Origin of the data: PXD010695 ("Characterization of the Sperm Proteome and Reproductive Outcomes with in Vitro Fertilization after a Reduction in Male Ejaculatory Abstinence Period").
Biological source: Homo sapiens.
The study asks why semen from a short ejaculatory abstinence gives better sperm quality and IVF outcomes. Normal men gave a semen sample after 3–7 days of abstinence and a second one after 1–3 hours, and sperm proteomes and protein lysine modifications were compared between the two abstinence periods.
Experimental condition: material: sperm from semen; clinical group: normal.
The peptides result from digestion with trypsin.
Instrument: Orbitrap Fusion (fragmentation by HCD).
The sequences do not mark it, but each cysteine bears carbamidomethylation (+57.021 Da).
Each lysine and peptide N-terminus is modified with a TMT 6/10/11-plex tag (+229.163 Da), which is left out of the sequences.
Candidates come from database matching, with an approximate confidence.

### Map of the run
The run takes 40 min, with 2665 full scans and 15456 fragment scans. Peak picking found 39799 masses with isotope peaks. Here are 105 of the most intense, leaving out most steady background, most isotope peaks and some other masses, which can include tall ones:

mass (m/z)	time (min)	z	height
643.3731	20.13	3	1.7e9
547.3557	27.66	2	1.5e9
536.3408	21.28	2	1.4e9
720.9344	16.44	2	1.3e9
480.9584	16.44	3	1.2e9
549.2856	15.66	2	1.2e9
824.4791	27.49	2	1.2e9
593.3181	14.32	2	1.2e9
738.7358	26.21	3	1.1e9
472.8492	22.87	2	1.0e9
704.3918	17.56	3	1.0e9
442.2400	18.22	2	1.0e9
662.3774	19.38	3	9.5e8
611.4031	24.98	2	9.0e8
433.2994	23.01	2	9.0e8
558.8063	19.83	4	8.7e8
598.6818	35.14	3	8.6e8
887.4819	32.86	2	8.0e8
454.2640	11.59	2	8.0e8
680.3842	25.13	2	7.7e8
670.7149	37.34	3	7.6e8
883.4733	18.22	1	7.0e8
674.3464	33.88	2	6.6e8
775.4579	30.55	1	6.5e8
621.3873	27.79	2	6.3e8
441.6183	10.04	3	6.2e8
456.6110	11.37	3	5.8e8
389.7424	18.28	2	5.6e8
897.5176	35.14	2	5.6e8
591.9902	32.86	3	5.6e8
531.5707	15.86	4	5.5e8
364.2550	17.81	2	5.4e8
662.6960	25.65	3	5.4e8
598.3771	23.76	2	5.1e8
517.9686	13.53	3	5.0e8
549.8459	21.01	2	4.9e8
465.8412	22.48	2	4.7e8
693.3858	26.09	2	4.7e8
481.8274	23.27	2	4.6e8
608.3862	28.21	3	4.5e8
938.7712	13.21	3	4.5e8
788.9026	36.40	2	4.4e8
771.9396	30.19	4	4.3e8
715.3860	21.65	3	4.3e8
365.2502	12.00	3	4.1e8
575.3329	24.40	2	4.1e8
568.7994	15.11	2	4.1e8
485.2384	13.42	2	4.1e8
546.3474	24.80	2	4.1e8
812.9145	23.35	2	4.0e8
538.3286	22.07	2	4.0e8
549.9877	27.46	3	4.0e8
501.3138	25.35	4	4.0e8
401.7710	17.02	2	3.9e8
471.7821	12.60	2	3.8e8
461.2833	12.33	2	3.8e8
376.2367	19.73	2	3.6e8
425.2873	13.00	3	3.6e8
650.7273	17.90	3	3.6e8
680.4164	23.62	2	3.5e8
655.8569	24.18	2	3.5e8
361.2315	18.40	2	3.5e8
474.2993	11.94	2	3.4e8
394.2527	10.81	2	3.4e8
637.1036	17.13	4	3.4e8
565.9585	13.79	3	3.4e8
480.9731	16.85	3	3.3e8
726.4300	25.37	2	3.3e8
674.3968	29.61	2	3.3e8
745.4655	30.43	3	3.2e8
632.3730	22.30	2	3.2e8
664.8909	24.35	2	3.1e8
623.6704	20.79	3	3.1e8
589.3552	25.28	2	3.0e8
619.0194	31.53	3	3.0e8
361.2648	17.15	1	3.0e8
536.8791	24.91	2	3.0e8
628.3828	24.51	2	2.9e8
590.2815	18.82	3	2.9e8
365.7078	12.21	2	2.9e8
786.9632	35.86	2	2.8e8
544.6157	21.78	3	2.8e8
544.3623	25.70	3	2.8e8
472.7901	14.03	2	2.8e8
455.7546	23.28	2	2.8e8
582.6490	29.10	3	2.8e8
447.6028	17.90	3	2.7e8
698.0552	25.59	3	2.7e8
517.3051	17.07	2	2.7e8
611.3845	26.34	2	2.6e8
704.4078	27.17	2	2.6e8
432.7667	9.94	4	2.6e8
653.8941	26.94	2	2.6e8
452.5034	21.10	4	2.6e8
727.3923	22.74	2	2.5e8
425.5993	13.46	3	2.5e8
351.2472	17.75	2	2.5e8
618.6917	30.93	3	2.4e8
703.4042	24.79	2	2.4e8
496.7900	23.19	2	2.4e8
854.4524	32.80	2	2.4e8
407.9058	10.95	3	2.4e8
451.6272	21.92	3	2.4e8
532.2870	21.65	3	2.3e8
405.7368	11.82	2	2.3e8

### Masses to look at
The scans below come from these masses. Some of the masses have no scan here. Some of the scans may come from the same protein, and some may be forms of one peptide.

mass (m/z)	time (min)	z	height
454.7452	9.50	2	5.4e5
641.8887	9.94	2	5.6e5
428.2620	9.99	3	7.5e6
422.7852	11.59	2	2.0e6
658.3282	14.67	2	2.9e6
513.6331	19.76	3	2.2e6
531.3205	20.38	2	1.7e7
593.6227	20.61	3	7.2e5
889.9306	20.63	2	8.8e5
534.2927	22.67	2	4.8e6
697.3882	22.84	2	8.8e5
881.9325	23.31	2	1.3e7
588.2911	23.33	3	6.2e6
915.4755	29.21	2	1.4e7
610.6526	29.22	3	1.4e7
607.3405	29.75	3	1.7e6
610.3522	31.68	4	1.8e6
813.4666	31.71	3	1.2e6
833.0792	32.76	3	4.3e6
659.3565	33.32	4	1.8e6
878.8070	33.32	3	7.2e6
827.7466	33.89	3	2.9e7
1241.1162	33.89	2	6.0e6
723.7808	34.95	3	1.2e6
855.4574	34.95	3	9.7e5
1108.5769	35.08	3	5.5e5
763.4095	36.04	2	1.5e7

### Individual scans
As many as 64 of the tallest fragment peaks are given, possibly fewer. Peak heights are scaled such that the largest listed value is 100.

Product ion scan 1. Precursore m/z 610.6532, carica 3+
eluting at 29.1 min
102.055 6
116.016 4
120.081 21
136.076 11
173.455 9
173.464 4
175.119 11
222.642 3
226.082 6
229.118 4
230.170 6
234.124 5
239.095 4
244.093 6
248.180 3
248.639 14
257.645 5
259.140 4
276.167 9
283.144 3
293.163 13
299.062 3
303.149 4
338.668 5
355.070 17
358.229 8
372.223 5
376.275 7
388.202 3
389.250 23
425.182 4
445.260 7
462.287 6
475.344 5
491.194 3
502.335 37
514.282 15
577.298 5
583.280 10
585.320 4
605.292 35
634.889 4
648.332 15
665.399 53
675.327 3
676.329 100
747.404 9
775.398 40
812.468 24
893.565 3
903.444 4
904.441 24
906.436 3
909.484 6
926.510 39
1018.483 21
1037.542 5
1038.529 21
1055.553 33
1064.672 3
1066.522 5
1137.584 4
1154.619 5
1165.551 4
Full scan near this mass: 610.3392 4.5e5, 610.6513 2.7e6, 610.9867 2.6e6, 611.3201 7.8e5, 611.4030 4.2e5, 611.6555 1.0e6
Proposed sequence: QSCAVENFYILTR - very high
Source protein: Prostate and testis expressed protein 2 (PATE2, Q6UY27)
Explained peaks: y1 +R = 175.119, y2 +T = 276.167, y3 +L = 389.250, y4 +I = 502.335, y5 +Y = 665.399, y6 +F = 812.468, y7 +N = 926.510, y8 +E = 1055.553, y9 +V = 1154.619, b1 +Q = 358.229, b2 +S = 445.260, b3 +C = 605.292, b4 +A = 676.329, b5 +V = 775.398, b6 +E = 904.441, b7 +N = 1018.483, b8 +F = 1165.551, y2-NH3 = 259.140, y3-NH3 = 372.223, y7-NH3 = 909.484, y8-H2O = 1037.542, y8-NH3 = 1038.529, y9-NH3 = 1137.584, a3 = 577.298, a4 = 648.332, a5 = 747.404, EN-H2O internal = 226.082, VE internal = 229.118, EN internal = 244.093, NFY internal = 425.182, imm. E = 102.055, imm. F = 120.081, imm. Y = 136.076, whole tag = 230.170

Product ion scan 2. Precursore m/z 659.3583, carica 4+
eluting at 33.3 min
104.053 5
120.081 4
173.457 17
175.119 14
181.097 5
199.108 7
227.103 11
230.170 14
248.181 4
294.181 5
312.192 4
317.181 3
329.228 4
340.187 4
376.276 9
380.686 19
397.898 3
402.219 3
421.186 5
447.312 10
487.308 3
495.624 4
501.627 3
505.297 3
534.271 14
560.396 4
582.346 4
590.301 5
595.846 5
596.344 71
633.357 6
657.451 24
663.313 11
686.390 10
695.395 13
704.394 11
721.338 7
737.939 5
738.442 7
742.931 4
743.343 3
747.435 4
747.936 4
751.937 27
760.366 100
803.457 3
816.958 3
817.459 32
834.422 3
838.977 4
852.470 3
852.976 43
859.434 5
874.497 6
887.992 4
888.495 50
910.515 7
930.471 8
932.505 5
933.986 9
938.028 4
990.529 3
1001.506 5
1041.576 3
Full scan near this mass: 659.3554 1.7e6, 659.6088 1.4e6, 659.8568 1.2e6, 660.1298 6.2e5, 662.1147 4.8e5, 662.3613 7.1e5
Proposed sequence: GDTSMLKPTLMAAVPEIMDR - very high
Source protein: Fatty acid CoA ligase Acsl3 (ACSL3, O95573)
Explained peaks: y1 +R = 175.119, y3 +MD = 421.186, y4 +I = 534.271, y5 +E = 663.313, y6 +P = 760.366, y6²⁺ = 380.686, y7 +V = 859.434, y8 +A = 930.471, y9 +A = 1001.506, b2 +GD = 402.219, b4 +TS = 590.301, b5 +M = 721.338, b6 +L = 834.422, b7²⁺ +K = 596.344, b9²⁺ +PT = 695.395, b10²⁺ +L = 751.937, b11²⁺ +M = 817.459, b12²⁺ +A = 852.976, b13²⁺ +A = 888.495, b14²⁺ +V = 938.028, y6-NH3 = 743.343, b9-H2O²⁺ = 686.390, b10-H2O²⁺ = 742.931, PT-H2O internal = 181.097, PT internal = 199.108, PE internal = 227.103, PTL-H2O internal = 294.181, PTL internal = 312.192, PEI internal = 340.187, imm. M = 104.053, whole tag = 230.170

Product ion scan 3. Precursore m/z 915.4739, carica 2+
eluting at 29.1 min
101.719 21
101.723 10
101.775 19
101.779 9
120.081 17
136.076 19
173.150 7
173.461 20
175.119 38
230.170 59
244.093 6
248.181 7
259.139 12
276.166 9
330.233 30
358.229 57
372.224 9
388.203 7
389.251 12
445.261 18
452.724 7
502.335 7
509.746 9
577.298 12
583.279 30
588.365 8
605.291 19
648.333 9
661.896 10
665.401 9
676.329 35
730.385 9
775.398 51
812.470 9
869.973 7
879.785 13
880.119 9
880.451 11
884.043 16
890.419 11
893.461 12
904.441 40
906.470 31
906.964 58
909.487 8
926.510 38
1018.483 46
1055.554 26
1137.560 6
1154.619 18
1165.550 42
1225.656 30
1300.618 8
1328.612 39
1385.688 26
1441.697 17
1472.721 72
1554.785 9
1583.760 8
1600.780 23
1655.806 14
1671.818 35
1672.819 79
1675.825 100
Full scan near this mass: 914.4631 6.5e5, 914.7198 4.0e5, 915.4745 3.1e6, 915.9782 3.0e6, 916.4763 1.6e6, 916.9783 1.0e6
The same neutral mass as scan 1, in a different charge state and at about the same time. Recurring here: scan 1's y2, y3, y4, y5, y6, y7, y8 and y9.
Proposed sequence: QSCAVENFYILTR - very high
Source protein: Prostate and testis expressed protein 2 (PATE2, Q6UY27)
Explained peaks: y1 +R = 175.119, y2 +T = 276.166, y3 +L = 389.251, y4 +I = 502.335, y5 +Y = 665.401, y6 +F = 812.470, y7 +N = 926.510, y8 +E = 1055.554, y9 +V = 1154.619, y10 +A = 1225.656, y11 +C = 1385.688, y12 +S = 1472.721, b1 +Q = 358.229, b2 +S = 445.261, b3 +C = 605.291, b4 +A = 676.329, b5 +V = 775.398, b6 +E = 904.441, b7 +N = 1018.483, b8 +F = 1165.550, b9 +Y = 1328.612, b10 +I = 1441.697, b11 +L = 1554.785, y2-NH3 = 259.139, y3-NH3 = 372.224, y7-NH3 = 909.487, a1 = 330.233, a3 = 577.298, a4 = 648.333, a8 = 1137.560, a9 = 1300.618, prec-H2O²⁺ = 906.470, prec-NH3²⁺ = 906.964, EN internal = 244.093, imm. F = 120.081, imm. Y = 136.076, whole tag = 230.170

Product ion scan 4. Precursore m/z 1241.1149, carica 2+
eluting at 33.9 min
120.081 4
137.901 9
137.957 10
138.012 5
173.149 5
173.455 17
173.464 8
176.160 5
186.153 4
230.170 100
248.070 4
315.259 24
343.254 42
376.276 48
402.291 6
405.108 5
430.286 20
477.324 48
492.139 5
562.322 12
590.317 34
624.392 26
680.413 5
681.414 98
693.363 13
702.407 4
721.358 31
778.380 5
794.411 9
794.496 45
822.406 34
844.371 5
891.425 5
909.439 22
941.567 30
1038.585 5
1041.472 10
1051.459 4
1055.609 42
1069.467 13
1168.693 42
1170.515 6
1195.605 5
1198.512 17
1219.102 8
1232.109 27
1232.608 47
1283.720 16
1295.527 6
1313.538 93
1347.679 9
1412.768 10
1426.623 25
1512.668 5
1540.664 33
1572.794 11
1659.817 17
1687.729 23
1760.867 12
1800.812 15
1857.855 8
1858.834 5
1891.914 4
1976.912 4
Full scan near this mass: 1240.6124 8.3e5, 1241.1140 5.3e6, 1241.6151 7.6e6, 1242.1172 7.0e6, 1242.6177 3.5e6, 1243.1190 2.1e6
Proposed sequence: LSCMTSCEDINFLGFTK - very high
Source protein: Prostate and testis expressed protein 2 (PATE2, Q6UY27)
Explained peaks: y1 +K = 376.276, y2 +T = 477.324, y3 +F = 624.392, y4 +G = 681.414, y5 +L = 794.496, y6 +F = 941.567, y7 +N = 1055.609, y8 +I = 1168.693, y9 +D = 1283.720, y10 +E = 1412.768, y11 +C = 1572.794, y12 +S = 1659.817, y13 +T = 1760.867, y14 +M = 1891.914, b1 +L = 343.254, b2 +S = 430.286, b3 +C = 590.317, b4 +M = 721.358, b5 +T = 822.406, b6 +S = 909.439, b7 +C = 1069.467, b8 +E = 1198.512, b9 +D = 1313.538, b10 +I = 1426.623, b11 +N = 1540.664, b12 +F = 1687.729, b13 +L = 1800.812, b14 +G = 1857.855, y7-NH3 = 1038.585, y11-NH3²⁺ = 778.380, b6-H2O = 891.425, b7-H2O = 1051.459, b9-H2O = 1295.527, a1 = 315.259, a2 = 402.291, a3 = 562.322, a4 = 693.363, a5 = 794.411, a7 = 1041.472, a8 = 1170.515, a11 = 1512.668, prec-H2O²⁺ = 1232.109, prec-NH3²⁺ = 1232.608, SC internal = 248.070, CED internal = 405.108, SCED internal = 492.139, imm. F = 120.081, whole tag = 230.170

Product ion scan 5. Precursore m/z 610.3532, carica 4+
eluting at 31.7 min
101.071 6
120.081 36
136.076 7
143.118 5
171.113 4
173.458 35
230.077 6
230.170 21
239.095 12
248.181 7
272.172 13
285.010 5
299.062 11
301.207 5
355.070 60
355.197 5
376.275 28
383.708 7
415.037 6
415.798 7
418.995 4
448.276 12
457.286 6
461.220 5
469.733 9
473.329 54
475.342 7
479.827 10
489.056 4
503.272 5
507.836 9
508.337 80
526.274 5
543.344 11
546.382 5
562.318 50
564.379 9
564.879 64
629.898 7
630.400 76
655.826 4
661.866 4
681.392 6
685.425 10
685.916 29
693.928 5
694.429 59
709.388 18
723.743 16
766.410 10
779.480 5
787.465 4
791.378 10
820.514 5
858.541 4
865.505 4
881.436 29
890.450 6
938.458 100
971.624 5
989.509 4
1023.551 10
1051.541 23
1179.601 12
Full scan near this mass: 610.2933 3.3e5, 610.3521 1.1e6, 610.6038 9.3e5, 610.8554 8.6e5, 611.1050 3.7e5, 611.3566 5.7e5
Proposed sequence: AFNFGN[+0.9840]GLQMLGQKPK - very high
Source protein: Fatty acid CoA ligase Acsl3 (ACSL3, O95573)
Explained peaks: y1 +K = 376.275, y2 +P = 473.329, y3²⁺ +K = 415.798, y4²⁺ +Q = 479.827, y5²⁺ +G = 508.337, y6²⁺ +L = 564.879, y7²⁺ +M = 630.400, y8²⁺ +Q = 694.429, y10²⁺ +GL = 779.480, y12²⁺ +GN[+0.9840] = 865.505, b1 +A = 301.207, b2 +F = 448.276, b3 +N = 562.318, b4 +F = 709.388, b5 +G = 766.410, b6 +N[+0.9840] = 881.436, b7 +G = 938.458, b8 +L = 1051.541, b9 +Q = 1179.601, y8-NH3²⁺ = 685.916, b15-NH3²⁺ = 1023.551, a4 = 681.392, GL-CO internal = 143.118, GL internal = 171.113, GN[+0.9840]G internal = 230.077, GQK internal = 543.344, imm. Q = 101.071, imm. F = 120.081, whole tag = 230.170

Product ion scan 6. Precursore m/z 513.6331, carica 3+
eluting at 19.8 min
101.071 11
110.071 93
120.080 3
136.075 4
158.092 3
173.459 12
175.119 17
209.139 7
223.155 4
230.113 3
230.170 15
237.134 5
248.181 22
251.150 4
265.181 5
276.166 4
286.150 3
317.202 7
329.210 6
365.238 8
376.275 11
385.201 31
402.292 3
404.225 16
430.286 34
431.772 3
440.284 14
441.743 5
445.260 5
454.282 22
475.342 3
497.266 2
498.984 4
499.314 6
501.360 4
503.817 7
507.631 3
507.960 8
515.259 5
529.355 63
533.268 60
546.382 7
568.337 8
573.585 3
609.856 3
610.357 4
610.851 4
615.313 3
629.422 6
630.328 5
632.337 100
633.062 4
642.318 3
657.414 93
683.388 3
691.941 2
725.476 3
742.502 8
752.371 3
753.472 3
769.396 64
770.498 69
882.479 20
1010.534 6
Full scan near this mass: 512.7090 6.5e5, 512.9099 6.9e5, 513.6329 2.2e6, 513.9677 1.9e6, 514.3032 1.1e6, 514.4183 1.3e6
Proposed sequence: SLVQLHVETQR - very high
Source protein: Intraflagellar transport protein 122 homolog (IFT122, Q9HBG6)
Explained peaks: y1 +R = 175.119, y3 +TQ = 404.225, y4 +E = 533.268, y5 +V = 632.337, y6 +H = 769.396, y6²⁺ = 385.201, y7 +L = 882.479, y7²⁺ = 441.743, y8 +Q = 1010.534, b1 +S = 317.202, b2 +L = 430.286, b3 +V = 529.355, b4 +Q = 657.414, b5 +L = 770.498, b6²⁺ +H = 454.282, b7²⁺ +V = 503.817, b8²⁺ +E = 568.337, y1-NH3 = 158.092, y2-NH3 = 286.150, y4-H2O = 515.259, y5-NH3 = 615.313, y6-NH3 = 752.371, b5-NH3 = 753.472, b9-H2O²⁺ = 609.856, a2 = 402.292, a3 = 501.360, a4 = 629.422, a5 = 742.502, prec-H2O³⁺ = 507.631, prec-NH3³⁺ = 507.960, HV-CO internal = 209.139, LH-CO internal = 223.155, TQ internal = 230.113, HV internal = 237.134, LH internal = 251.150, imm. Q = 101.071, imm. H = 110.071, whole tag = 230.170, b9-H2O²⁺ iso1 = 610.357

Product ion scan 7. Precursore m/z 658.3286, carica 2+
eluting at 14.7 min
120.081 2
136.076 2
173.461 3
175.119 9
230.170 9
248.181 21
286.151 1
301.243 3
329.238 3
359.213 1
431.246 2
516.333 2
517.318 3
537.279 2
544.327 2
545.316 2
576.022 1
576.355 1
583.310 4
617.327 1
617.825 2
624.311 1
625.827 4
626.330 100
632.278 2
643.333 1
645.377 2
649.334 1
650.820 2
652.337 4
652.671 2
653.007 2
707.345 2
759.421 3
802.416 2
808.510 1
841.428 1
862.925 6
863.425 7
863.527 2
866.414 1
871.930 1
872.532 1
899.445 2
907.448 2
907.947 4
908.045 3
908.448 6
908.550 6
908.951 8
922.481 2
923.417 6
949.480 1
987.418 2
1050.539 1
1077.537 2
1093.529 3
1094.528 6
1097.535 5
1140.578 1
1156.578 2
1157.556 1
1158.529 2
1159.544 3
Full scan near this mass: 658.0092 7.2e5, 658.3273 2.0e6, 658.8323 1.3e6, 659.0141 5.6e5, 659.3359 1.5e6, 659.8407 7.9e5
Proposed sequence: VSEM[+15.9949]SSFQR - high
Source protein: Fatty acid CoA ligase Acsl3 (ACSL3, O95573)
Explained peaks: y1 +R = 175.119, y4 +SFQ = 537.279, y5 +S = 624.311, y8 +SEM[+15.9949] = 987.418, b1 +V = 329.238, b3 +SE = 545.316, b6 +M[+15.9949]SS = 866.414, y2-NH3 = 286.151, y6-CH4SO = 707.345, y8-CH4SO = 923.417, b6-CH4SO = 802.416, b7-CH4SO = 949.480, b8-CH4SO = 1077.537, a1 = 301.243, a3 = 517.318, prec-CH4SO²⁺ = 626.330, imm. F = 120.081, whole tag = 230.170

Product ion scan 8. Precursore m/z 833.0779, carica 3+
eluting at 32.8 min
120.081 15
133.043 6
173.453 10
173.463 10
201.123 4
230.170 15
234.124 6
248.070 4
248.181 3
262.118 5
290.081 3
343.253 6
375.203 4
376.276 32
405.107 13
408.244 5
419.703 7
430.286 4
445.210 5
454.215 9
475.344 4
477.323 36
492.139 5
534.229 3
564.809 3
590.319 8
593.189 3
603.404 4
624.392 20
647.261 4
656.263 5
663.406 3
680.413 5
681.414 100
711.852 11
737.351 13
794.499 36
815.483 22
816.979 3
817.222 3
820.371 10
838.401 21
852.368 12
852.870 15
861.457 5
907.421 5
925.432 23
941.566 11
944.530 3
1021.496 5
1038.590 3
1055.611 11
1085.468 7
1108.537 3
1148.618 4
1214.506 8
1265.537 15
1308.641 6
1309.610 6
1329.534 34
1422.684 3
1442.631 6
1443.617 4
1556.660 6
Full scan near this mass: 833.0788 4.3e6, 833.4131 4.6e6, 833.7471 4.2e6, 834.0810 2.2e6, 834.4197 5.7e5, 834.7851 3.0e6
Compared with scan 4, the neutral mass is about 16.00 Da heavier. The peaks in common include that scan's b3, y1, y2, y3, y4, y5, y6 and y7. Shifted by that mass: scan 4's b4 to 737.351, b5 to 838.401, b6 to 925.432, b7 to 1085.468, b8 to 1214.506.
Proposed sequence: LSCM[+15.9949]TSCEDINFLGFTK - very high
Source protein: Prostate and testis expressed protein 2 (PATE2, Q6UY27)
Explained peaks: y1 +K = 376.276, y2 +T = 477.323, y3 +F = 624.392, y4 +G = 681.414, y5 +L = 794.499, y6 +F = 941.566, y7 +N = 1055.611, b1 +L = 343.253, b2 +S = 430.286, b3 +C = 590.319, b4 +M[+15.9949] = 737.351, b5 +T = 838.401, b6 +S = 925.432, b7 +C = 1085.468, b8 +E = 1214.506, b9 +D = 1329.534, b11 +IN = 1556.660, y4-H2O = 663.406, y7-NH3 = 1038.590, b6-H2O = 907.421, b9-CH4SO = 1265.537, NF-CO internal = 234.124, SC internal = 248.070, NF internal = 262.118, CE internal = 290.081, INF internal = 375.203, CED internal = 405.107, SCED internal = 492.139, imm. F = 120.081, imm. C(cam) = 133.043, whole tag = 230.170

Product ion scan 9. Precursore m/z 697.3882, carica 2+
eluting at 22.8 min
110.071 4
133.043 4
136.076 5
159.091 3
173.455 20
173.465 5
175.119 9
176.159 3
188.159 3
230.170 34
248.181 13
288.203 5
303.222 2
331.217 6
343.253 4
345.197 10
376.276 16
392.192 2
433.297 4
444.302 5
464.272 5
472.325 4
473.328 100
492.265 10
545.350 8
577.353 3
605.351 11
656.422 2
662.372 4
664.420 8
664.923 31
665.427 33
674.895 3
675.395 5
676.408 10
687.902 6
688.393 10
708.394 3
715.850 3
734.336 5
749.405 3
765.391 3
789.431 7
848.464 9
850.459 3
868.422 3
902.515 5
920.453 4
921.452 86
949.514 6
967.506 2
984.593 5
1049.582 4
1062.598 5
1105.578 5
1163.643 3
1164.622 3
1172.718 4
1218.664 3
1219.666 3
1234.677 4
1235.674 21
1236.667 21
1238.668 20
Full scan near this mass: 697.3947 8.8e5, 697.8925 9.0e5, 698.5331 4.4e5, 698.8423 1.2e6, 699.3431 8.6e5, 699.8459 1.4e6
Proposed sequence: DFLGSGDPK - very high
Source protein: Intraflagellar transport protein 122 homolog (IFT122, Q9HBG6)
Explained peaks: y1 +K = 376.276, y2 +P = 473.328, y6 = 789.431, y7 +L = 902.515, y8 +F = 1049.582, b1 +D = 345.197, b2 +F = 492.265, b3 +L = 605.351, b4 +G = 662.372, b5 +S = 749.405, b7 +GD = 921.452, a2 = 464.272, a3 = 577.353, whole tag = 230.170
Probable co-eluting peptide: TLTPISAAYAR, charge 2, m/z 696.91; its peaks: y1 = 175.119, b2 = 444.302, b3 = 545.350, y8 = 848.464, y9 = 949.514, b8 = 984.593, y10 = 1062.598

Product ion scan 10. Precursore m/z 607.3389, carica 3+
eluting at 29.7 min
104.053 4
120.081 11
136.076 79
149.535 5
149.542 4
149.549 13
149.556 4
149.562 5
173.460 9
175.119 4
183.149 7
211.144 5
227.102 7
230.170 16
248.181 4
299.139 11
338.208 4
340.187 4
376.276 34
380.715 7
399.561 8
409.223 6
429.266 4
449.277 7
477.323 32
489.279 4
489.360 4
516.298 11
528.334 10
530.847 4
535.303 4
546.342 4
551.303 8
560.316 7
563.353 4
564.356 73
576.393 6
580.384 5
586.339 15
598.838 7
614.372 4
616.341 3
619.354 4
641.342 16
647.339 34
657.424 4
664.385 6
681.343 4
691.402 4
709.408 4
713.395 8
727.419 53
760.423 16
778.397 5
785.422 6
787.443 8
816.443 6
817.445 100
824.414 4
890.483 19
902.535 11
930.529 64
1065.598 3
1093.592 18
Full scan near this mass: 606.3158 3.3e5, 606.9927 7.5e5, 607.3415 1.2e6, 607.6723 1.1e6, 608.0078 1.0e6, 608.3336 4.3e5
Proposed sequence: AQSMLGLYYSTK - very high
Source protein: LRP2-binding protein (LRP2BP, Q9P2M1)
Explained peaks: y1 +K = 376.276, y2 +T = 477.323, y3 +S = 564.356, y4 +Y = 727.419, y5 +Y = 890.483, b2 +AQ = 429.266, b3 +S = 516.298, b4 +M = 647.339, b5 +L = 760.423, b6 +G = 817.445, b7 +L = 930.529, b8 +Y = 1093.592, y3-H2O = 546.342, y4-H2O = 709.408, a7 = 902.535, a8 = 1065.598, imm. M = 104.053, imm. Y = 136.076, whole tag = 230.170

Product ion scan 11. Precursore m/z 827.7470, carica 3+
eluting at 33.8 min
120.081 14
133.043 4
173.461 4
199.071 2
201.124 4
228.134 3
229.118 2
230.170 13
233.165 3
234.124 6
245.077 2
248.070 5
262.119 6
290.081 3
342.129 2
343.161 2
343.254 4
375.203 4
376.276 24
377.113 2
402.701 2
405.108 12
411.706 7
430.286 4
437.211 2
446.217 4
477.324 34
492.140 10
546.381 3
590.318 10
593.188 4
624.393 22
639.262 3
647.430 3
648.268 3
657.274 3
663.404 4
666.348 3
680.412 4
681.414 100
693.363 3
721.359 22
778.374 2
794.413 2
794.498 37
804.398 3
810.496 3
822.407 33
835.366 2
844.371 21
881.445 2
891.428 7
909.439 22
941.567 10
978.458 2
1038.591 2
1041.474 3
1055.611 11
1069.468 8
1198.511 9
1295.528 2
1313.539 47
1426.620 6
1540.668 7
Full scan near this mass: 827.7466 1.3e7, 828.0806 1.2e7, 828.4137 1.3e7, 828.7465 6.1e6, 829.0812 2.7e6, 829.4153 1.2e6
Same neutral mass as scan 4, in a different charge state and at about the same time. Shared peaks include that scan's b11, y1, y2, y3, y4, y5, y6 and y7.
Proposed sequence: LSCMTSCEDINFLGFTK - very high
Source protein: Prostate and testis expressed protein 2 (PATE2, Q6UY27)
Explained peaks: y1 +K = 376.276, y2 +T = 477.324, y3 +F = 624.393, y4 +G = 681.414, y5 +L = 794.498, y6 +F = 941.567, y7 +N = 1055.611, b1 +L = 343.254, b2 +S = 430.286, b3 +C = 590.318, b4 +M = 721.359, b5 +T = 822.407, b6 +S = 909.439, b7 +C = 1069.468, b8 +E = 1198.511, b9 +D = 1313.539, b10 +I = 1426.620, b11 +N = 1540.668, y4-H2O = 663.404, y7-NH3 = 1038.591, b5-H2O = 804.398, b6-H2O = 891.428, b9-H2O = 1295.528, a4 = 693.363, a5 = 794.413, a6 = 881.445, a7 = 1041.474, DI-CO internal = 201.124, IN internal = 228.134, DI internal = 229.118, NF-CO internal = 234.124, ED internal = 245.077, SC internal = 248.070, NF internal = 262.119, CE internal = 290.081, DIN internal = 343.161, INF internal = 375.203, SCE internal = 377.113, CED internal = 405.108, SCED internal = 492.140, imm. F = 120.081, imm. C(cam) = 133.043, whole tag = 230.170

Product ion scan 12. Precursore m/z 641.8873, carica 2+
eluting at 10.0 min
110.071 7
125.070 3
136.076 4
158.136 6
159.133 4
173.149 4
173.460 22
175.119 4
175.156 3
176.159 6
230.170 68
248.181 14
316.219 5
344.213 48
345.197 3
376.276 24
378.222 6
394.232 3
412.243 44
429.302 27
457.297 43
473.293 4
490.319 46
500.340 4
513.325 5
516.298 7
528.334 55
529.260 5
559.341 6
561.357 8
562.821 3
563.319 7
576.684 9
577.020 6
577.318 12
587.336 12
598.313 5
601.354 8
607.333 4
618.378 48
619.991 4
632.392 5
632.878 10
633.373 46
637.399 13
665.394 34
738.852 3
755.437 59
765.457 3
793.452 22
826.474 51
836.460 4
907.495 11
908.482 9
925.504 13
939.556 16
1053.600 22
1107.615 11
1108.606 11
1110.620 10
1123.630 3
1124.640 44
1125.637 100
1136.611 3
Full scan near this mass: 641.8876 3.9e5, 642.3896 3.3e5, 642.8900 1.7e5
Proposed sequence: NIAHQNK - very high
Source protein: Protein deacetylase HDAC6 (HDAC6, Q9UBN7)
Explained peaks: y1 +K = 376.276, y2 +N = 490.319, y3 +Q = 618.378, y4 +H = 755.437, y4²⁺ = 378.222, y5 +A = 826.474, y6 +I = 939.556, b1 +N = 344.213, b2 +I = 457.297, b3 +A = 528.334, b4 +H = 665.394, b5 +Q = 793.452, b6 +N = 907.495, y2-NH3 = 473.293, y3-NH3 = 601.354, a1 = 316.219, a2 = 429.302, a3 = 500.340, a4 = 637.399, a5 = 765.457, prec-H2O²⁺ = 632.878, prec-NH3²⁺ = 633.373, imm. H = 110.071, whole tag = 230.170

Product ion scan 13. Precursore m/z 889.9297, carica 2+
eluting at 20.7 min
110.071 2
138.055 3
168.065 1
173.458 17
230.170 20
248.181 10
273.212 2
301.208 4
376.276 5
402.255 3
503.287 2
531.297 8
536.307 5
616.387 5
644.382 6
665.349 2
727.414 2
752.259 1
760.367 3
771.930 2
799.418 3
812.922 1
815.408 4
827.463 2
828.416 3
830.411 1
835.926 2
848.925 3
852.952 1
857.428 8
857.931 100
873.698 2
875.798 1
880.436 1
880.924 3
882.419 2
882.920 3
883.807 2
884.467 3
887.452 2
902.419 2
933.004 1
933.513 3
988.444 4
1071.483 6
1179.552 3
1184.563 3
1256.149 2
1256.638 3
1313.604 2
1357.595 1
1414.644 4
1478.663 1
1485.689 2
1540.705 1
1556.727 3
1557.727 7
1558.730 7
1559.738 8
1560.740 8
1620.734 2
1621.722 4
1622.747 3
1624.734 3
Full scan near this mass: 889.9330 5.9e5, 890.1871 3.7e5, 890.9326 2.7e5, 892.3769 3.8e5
Proposed sequence: ATEIM[+15.9949]CYECK - high
Source protein: Prostate and testis expressed protein 2 (PATE2, Q6UY27)
Explained peaks: y1 +K = 376.276, y2 +C = 536.307, y3 +E = 665.349, y4 +Y = 828.416, y5 +C = 988.444, y9 = 1478.663, b1 +A = 301.208, b2 +T = 402.255, b3 +E = 531.297, b4 +I = 644.382, y6-CH4SO = 1071.483, y7-CH4SO = 1184.563, y8-CH4SO = 1313.604, b5-CH4SO = 727.414, b6-CH4SO = 887.452, b8-CH4SO = 1179.552, a1 = 273.212, a4 = 616.387, prec-CH4SO²⁺ = 857.931, prec-H2O²⁺ = 880.924, whole tag = 230.170

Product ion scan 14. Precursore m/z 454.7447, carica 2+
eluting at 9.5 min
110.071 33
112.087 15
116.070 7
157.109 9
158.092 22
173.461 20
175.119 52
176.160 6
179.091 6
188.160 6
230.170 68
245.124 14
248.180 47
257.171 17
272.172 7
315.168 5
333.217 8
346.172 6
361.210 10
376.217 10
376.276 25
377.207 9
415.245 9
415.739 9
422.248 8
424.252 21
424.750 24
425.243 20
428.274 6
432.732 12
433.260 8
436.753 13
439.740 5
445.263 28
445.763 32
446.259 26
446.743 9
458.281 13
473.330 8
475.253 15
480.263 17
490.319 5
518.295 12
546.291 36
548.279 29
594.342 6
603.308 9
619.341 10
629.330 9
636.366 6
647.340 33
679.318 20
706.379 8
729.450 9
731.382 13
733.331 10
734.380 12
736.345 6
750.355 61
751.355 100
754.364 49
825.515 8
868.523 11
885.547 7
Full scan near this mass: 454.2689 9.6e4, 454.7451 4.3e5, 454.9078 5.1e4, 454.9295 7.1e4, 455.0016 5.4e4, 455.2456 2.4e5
Proposed sequence: MGGATSR - very high
Source protein: Myotubularin (MTM1, Q13496)
Explained peaks: y1 +R = 175.119, y6 = 548.279, b1 +M = 361.210, b3 +GG = 475.253, b4 +A = 546.291, b5 +T = 647.340, y1-H2O = 157.109, y1-NH3 = 158.092, y2-NH3 = 245.124, y3-NH3 = 346.172, b5-H2O = 629.330, a1 = 333.217, a4 = 518.295, a5 = 619.341, imm. R-NH3 = 112.087, whole tag = 230.170

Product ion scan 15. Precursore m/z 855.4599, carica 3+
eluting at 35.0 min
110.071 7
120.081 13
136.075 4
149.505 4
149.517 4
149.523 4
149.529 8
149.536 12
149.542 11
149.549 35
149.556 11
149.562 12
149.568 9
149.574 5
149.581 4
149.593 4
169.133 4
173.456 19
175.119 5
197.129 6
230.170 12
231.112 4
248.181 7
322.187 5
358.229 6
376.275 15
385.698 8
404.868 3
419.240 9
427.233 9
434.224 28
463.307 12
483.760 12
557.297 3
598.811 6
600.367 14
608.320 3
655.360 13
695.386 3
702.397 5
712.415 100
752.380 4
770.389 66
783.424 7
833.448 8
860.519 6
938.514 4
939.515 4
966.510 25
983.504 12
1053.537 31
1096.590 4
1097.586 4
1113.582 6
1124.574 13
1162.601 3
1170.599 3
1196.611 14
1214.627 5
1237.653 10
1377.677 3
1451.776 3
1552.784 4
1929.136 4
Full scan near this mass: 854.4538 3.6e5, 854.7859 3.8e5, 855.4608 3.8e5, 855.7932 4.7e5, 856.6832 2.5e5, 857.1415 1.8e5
Proposed sequence: GAPAEDPVFTILAPEDPPVPFR - very high
Source protein: UPF0449 protein C19orf25 (C19orf25, Q9UFG5)
Explained peaks: y1 +R = 175.119, y2 +F = 322.187, y3 +P = 419.240, y6 +PPV = 712.415, y9 +PED = 1053.537, y10 +A = 1124.574, y11 +L = 1237.653, b2 +GA = 358.229, b5 +PAE = 655.360, b6 +D = 770.389, b8 +PV = 966.510, b9 +F = 1113.582, b10 +T = 1214.627, y6-NH3 = 695.386, b6-H2O = 752.380, b10-H2O = 1196.611, a8 = 938.514, PV-CO internal = 169.133, PV internal = 197.129, imm. F = 120.081, whole tag = 230.170, a8 iso1 = 939.515

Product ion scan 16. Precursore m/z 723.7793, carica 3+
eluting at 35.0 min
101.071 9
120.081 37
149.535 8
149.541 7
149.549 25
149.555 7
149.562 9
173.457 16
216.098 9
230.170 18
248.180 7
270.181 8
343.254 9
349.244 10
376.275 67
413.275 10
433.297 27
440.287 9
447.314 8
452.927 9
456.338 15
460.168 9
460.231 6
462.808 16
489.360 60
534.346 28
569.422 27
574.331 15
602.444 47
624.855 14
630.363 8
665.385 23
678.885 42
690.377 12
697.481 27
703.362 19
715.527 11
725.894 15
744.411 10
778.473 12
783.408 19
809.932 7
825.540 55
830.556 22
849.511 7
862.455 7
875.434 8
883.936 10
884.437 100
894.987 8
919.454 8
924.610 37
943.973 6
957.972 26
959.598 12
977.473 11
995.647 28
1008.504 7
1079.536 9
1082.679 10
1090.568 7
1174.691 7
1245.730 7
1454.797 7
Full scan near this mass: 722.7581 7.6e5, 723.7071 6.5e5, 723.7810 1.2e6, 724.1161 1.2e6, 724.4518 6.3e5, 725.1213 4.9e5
Proposed sequence: LLLQQVASQEDILLK - very high
Source protein: Structural maintenance of chromosomes protein 1B (SMC1B, Q8NDV3)
Explained peaks: y1 +K = 376.275, y2 +L = 489.360, y3 +L = 602.444, y4 +I = 715.527, y5 +D = 830.556, y6 +E = 959.598, y8 +SQ = 1174.691, y9 +A = 1245.730, b1 +L = 343.254, b2 +L = 456.338, b3 +L = 569.422, b4 +Q = 697.481, b5 +Q = 825.540, b6 +V = 924.610, b7 +A = 995.647, b8 +S = 1082.679, b11 +QED = 1454.797, SQED internal = 460.168, imm. Q = 101.071, whole tag = 230.170

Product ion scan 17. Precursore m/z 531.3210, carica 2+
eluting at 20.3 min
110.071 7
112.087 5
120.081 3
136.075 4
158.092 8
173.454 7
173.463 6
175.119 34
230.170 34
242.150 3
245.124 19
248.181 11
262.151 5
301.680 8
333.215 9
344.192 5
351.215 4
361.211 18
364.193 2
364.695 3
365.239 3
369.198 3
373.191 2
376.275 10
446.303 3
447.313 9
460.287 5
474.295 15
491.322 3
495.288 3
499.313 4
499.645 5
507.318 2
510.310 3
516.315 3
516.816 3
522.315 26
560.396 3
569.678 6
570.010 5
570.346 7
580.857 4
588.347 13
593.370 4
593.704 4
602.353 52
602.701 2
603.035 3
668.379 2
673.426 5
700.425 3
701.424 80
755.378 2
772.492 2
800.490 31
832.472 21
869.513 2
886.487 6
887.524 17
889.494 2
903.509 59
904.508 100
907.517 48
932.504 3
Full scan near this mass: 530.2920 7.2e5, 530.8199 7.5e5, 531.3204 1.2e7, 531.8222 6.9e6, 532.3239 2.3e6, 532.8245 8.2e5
Proposed sequence: MIQVVSR - very high
Source protein: Aldehyde oxidase (AOX1, Q06278)
Explained peaks: y1 +R = 175.119, y2 +S = 262.151, y4 +VV = 460.287, y5 +Q = 588.347, y6²⁺ +I = 351.215, b1 +M = 361.211, b2 +I = 474.295, b3 +Q = 602.353, b4 +V = 701.424, b5 +V = 800.490, b6 +S = 887.524, y1-NH3 = 158.092, y2-NH3 = 245.124, y3-NH3 = 344.192, b6-H2O = 869.513, a1 = 333.215, a2 = 446.303, a4 = 673.426, a5 = 772.492, prec-H2O²⁺ = 522.315, IQ internal = 242.150, imm. R-NH3 = 112.087, whole tag = 230.170

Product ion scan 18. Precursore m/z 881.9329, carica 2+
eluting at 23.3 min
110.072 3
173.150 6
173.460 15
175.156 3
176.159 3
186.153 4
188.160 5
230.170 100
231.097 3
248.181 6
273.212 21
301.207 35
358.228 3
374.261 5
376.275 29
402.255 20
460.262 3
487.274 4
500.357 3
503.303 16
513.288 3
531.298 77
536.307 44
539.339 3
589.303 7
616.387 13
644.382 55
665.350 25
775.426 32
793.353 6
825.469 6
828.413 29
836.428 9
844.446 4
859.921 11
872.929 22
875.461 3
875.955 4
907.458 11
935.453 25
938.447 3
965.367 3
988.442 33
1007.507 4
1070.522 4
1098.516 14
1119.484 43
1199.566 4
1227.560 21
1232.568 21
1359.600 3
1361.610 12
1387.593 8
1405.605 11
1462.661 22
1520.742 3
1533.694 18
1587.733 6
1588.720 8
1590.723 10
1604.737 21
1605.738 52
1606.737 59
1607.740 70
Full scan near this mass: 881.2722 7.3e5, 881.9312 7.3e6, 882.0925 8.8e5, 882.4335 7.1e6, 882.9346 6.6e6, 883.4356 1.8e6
Compared with scan 13, the neutral mass is about 15.99 Da lighter. The peaks in common include scan 13's b2, b3, b4, y1, y2, y3, y4 and y5. Moved by the same mass: scan 13's y9 to 1462.661.
Proposed sequence: ATEIMCYECK - very high
Source protein: Prostate and testis expressed protein 2 (PATE2, Q6UY27)
Explained peaks: y1 +K = 376.275, y2 +C = 536.307, y3 +E = 665.350, y4 +Y = 828.413, y5 +C = 988.442, y6 +M = 1119.484, y7 +I = 1232.568, y8 +E = 1361.610, y9 +T = 1462.661, b1 +A = 301.207, b2 +T = 402.255, b3 +E = 531.298, b4 +I = 644.382, b5 +M = 775.426, b6 +C = 935.453, b7 +Y = 1098.516, b8 +E = 1227.560, b9 +C = 1387.593, b3-H2O = 513.288, a1 = 273.212, a2 = 374.261, a3 = 503.303, a4 = 616.387, a6 = 907.458, a7 = 1070.522, a8 = 1199.566, a9 = 1359.600, prec-H2O²⁺ = 872.929, TE internal = 231.097, whole tag = 230.170

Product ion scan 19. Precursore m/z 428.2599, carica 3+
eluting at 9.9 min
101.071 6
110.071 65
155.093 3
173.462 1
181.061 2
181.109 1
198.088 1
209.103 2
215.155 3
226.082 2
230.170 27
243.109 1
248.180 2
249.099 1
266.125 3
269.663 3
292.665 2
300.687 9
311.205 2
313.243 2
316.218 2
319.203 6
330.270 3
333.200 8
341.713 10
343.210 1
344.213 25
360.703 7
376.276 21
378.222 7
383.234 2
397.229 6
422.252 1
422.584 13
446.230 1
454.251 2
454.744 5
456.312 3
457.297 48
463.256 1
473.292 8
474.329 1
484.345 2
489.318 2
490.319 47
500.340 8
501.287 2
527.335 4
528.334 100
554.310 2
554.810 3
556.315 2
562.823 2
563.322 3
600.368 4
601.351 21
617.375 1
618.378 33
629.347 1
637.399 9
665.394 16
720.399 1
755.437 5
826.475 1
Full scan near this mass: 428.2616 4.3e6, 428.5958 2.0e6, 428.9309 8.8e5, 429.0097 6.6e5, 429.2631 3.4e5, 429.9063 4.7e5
The same neutral mass as scan 12, in a different charge state and at about the same time. Shared peaks include scan 12's b3, b4, y1, y2, y3, y4, y4²⁺ and y5.
Proposed sequence: NIAHQNK - very high
Source protein: Protein deacetylase HDAC6 (HDAC6, Q9UBN7)
Explained peaks: y1 +K = 376.276, y2 +N = 490.319, y3 +Q = 618.378, y4 +H = 755.437, y4²⁺ = 378.222, y5 +A = 826.475, b1 +N = 344.213, b2 +I = 457.297, b3 +A = 528.334, b4 +H = 665.394, b4²⁺ = 333.200, b5²⁺ +Q = 397.229, b6²⁺ +N = 454.251, y2-NH3 = 473.292, y3-H2O = 600.368, y3-NH3 = 601.351, a1 = 316.218, a3 = 500.340, a4 = 637.399, prec-H2O³⁺ = 422.252, prec-NH3³⁺ = 422.584, AH-CO internal = 181.109, AH internal = 209.103, QN internal = 243.109, HQ internal = 266.125, imm. Q = 101.071, imm. H = 110.071, whole tag = 230.170

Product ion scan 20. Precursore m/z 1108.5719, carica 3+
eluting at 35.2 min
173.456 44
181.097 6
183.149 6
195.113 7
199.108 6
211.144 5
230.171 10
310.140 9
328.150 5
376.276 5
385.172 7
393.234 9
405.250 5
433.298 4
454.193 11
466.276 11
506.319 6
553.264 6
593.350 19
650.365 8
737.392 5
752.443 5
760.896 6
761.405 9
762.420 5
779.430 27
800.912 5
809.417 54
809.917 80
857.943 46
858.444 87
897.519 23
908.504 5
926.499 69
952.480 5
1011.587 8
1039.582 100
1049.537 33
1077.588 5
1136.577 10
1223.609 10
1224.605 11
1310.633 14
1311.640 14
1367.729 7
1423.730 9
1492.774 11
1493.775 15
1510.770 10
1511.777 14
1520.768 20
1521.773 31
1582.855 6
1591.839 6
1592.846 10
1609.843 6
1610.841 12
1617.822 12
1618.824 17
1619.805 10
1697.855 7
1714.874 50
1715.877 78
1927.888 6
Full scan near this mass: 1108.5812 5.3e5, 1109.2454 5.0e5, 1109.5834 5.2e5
Proposed sequence: YLSWFLPTEGSVPPPLSSSPGGTSPSPPPR - very high
Source protein: Sphingomyelin phosphodiesterase 4 (SMPD4, Q9NXE4)
Explained peaks: y4 = 466.276, y6 +PS = 650.365, y7 +S = 737.392, y10 +GGT = 952.480, y11 +P = 1049.537, y12 +S = 1136.577, y13 +S = 1223.609, y14 +S = 1310.633, y16 +PL = 1520.768, y16²⁺ = 760.896, y17 +P = 1617.822, y17²⁺ = 809.417, y18 +P = 1714.874, y18²⁺ = 857.943, b1 +Y = 393.234, b2 +L = 506.319, b3 +S = 593.350, b4 +W = 779.430, b5 +F = 926.499, b6 +L = 1039.582, b10 = 1423.730, b11 +S = 1510.770, b12 +V = 1609.843, y17-NH3²⁺ = 800.912, y18-NH3 = 1697.855, b11-H2O = 1492.774, b12-H2O = 1591.839, a6 = 1011.587, PT-H2O internal = 181.097, LP-CO internal = 183.149, PP internal = 195.113, PT internal = 199.108, LP internal = 211.144, PTE-H2O internal = 310.140, PTE internal = 328.150, PTEG internal = 385.172, PPPL internal = 405.250, whole tag = 230.171, y17²⁺ iso1 = 809.917, y18²⁺ iso1 = 858.444, y13 iso1 = 1224.605, y14 iso1 = 1311.640, b11-H2O iso1 = 1493.775, b11 iso1 = 1511.777, y16 iso1 = 1521.773, b12-H2O iso1 = 1592.846, b12 iso1 = 1610.841, y17 iso1 = 1618.824, y18 iso1 = 1715.877

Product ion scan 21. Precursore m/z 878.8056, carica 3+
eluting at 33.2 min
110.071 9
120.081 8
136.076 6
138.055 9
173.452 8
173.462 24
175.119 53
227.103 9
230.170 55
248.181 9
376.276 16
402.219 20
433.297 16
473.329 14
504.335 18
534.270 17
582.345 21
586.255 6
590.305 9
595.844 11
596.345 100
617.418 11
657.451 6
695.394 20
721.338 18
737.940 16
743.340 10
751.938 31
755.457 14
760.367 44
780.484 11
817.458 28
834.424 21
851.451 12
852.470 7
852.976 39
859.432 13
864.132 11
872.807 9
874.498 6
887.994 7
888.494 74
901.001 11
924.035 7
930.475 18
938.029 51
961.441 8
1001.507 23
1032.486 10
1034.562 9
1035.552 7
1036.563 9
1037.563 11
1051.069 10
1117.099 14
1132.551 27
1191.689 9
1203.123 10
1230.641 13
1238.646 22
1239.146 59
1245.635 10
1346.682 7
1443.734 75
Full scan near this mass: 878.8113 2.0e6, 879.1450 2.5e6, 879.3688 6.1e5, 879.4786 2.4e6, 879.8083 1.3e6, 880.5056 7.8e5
Same neutral mass as scan 2, in a different charge state and at about the same time. The peaks in common include scan 2's b13²⁺, b14²⁺, y1, y4, y6, y7, y8 and y9.
Proposed sequence: GDTSMLKPTLMAAVPEIMDR - very high
Source protein: Fatty acid CoA ligase Acsl3 (ACSL3, O95573)
Explained peaks: y1 +R = 175.119, y4 +IMD = 534.270, y6 +PE = 760.367, y7 +V = 859.432, y8 +A = 930.475, y9 +A = 1001.507, y10 +M = 1132.551, y11 +L = 1245.635, y12 +T = 1346.682, y13 +P = 1443.734, y14²⁺ +K = 901.001, y18²⁺ = 1117.099, b2 +GD = 402.219, b4 +TS = 590.305, b5 +M = 721.338, b6 +L = 834.424, b7 +K = 1191.689, b7²⁺ = 596.345, b9²⁺ +PT = 695.394, b10²⁺ +L = 751.938, b11²⁺ +M = 817.458, b12²⁺ +A = 852.976, b13²⁺ +A = 888.494, b14²⁺ +V = 938.029, b16²⁺ +PE = 1051.069, y6-NH3 = 743.340, prec-H2O³⁺ = 872.807, PE internal = 227.103, PEIMD internal = 586.255, whole tag = 230.170

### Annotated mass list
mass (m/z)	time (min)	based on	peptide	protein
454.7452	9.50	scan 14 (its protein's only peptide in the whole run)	MGGATSR	MTM1 (rests on one peptide)
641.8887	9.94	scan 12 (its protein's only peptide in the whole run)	NIAHQNK	HDAC6 (rests on one peptide)
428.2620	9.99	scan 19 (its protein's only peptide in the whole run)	NIAHQNK	HDAC6 (rests on one peptide)
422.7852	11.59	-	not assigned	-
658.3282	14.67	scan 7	VSEM[+15.9949]SSFQR	ACSL3
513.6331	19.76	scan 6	SLVQLHVETQR	IFT122
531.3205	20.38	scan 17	MIQVVSR	AOX1
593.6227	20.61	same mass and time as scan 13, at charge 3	ATEIM[+15.9949]CYECK	PATE2
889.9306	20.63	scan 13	ATEIM[+15.9949]CYECK	PATE2
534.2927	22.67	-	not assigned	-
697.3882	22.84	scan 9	DFLGSGDPK	IFT122
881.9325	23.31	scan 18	ATEIMCYECK	PATE2
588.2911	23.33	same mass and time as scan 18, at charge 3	ATEIMCYECK	PATE2
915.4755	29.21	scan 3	QSCAVENFYILTR	PATE2
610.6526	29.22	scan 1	QSCAVENFYILTR	PATE2
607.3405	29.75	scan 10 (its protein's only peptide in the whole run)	AQSMLGLYYSTK	LRP2BP (rests on one peptide)
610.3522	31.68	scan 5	AFNFGN[+0.9840]GLQMLGQKPK	ACSL3
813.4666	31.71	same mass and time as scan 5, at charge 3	AFNFGN[+0.9840]GLQMLGQKPK	ACSL3
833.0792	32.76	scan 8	LSCM[+15.9949]TSCEDINFLGFTK	PATE2
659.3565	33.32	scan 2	GDTSMLKPTLMAAVPEIMDR	ACSL3
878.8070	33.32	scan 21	GDTSMLKPTLMAAVPEIMDR	ACSL3
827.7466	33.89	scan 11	LSCMTSCEDINFLGFTK	PATE2
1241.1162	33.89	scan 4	LSCMTSCEDINFLGFTK	PATE2
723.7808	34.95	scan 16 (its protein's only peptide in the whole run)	LLLQQVASQEDILLK	SMC1B (rests on one peptide)
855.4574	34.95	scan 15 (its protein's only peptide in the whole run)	GAPAEDPVFTILAPEDPPVPFR	C19orf25 (rests on one peptide)
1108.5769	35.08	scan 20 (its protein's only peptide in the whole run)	YLSWFLPTEGSVPPPLSSSPGGTSPSPPPR	SMPD4 (rests on one peptide)
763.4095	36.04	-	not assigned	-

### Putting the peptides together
- Scans 1, 3, 4, 8, 11, 13 and 18: 3 peptides of Prostate and testis expressed protein 2 (PATE2, Q6UY27). These scans cover residues 26-35, 55-67 and 78-94 of its 113 residues.
- Scans 2, 5, 7 and 21: 3 peptides of Fatty acid CoA ligase Acsl3 (ACSL3, O95573). These scans cover residues 144-159, 370-389 and 398-406 of its 720 residues.
- Scans 6 and 9: 2 peptides of Intraflagellar transport protein 122 homolog (IFT122, Q9HBG6). These scans cover residues 737-745 and 836-846 of its 1241 residues.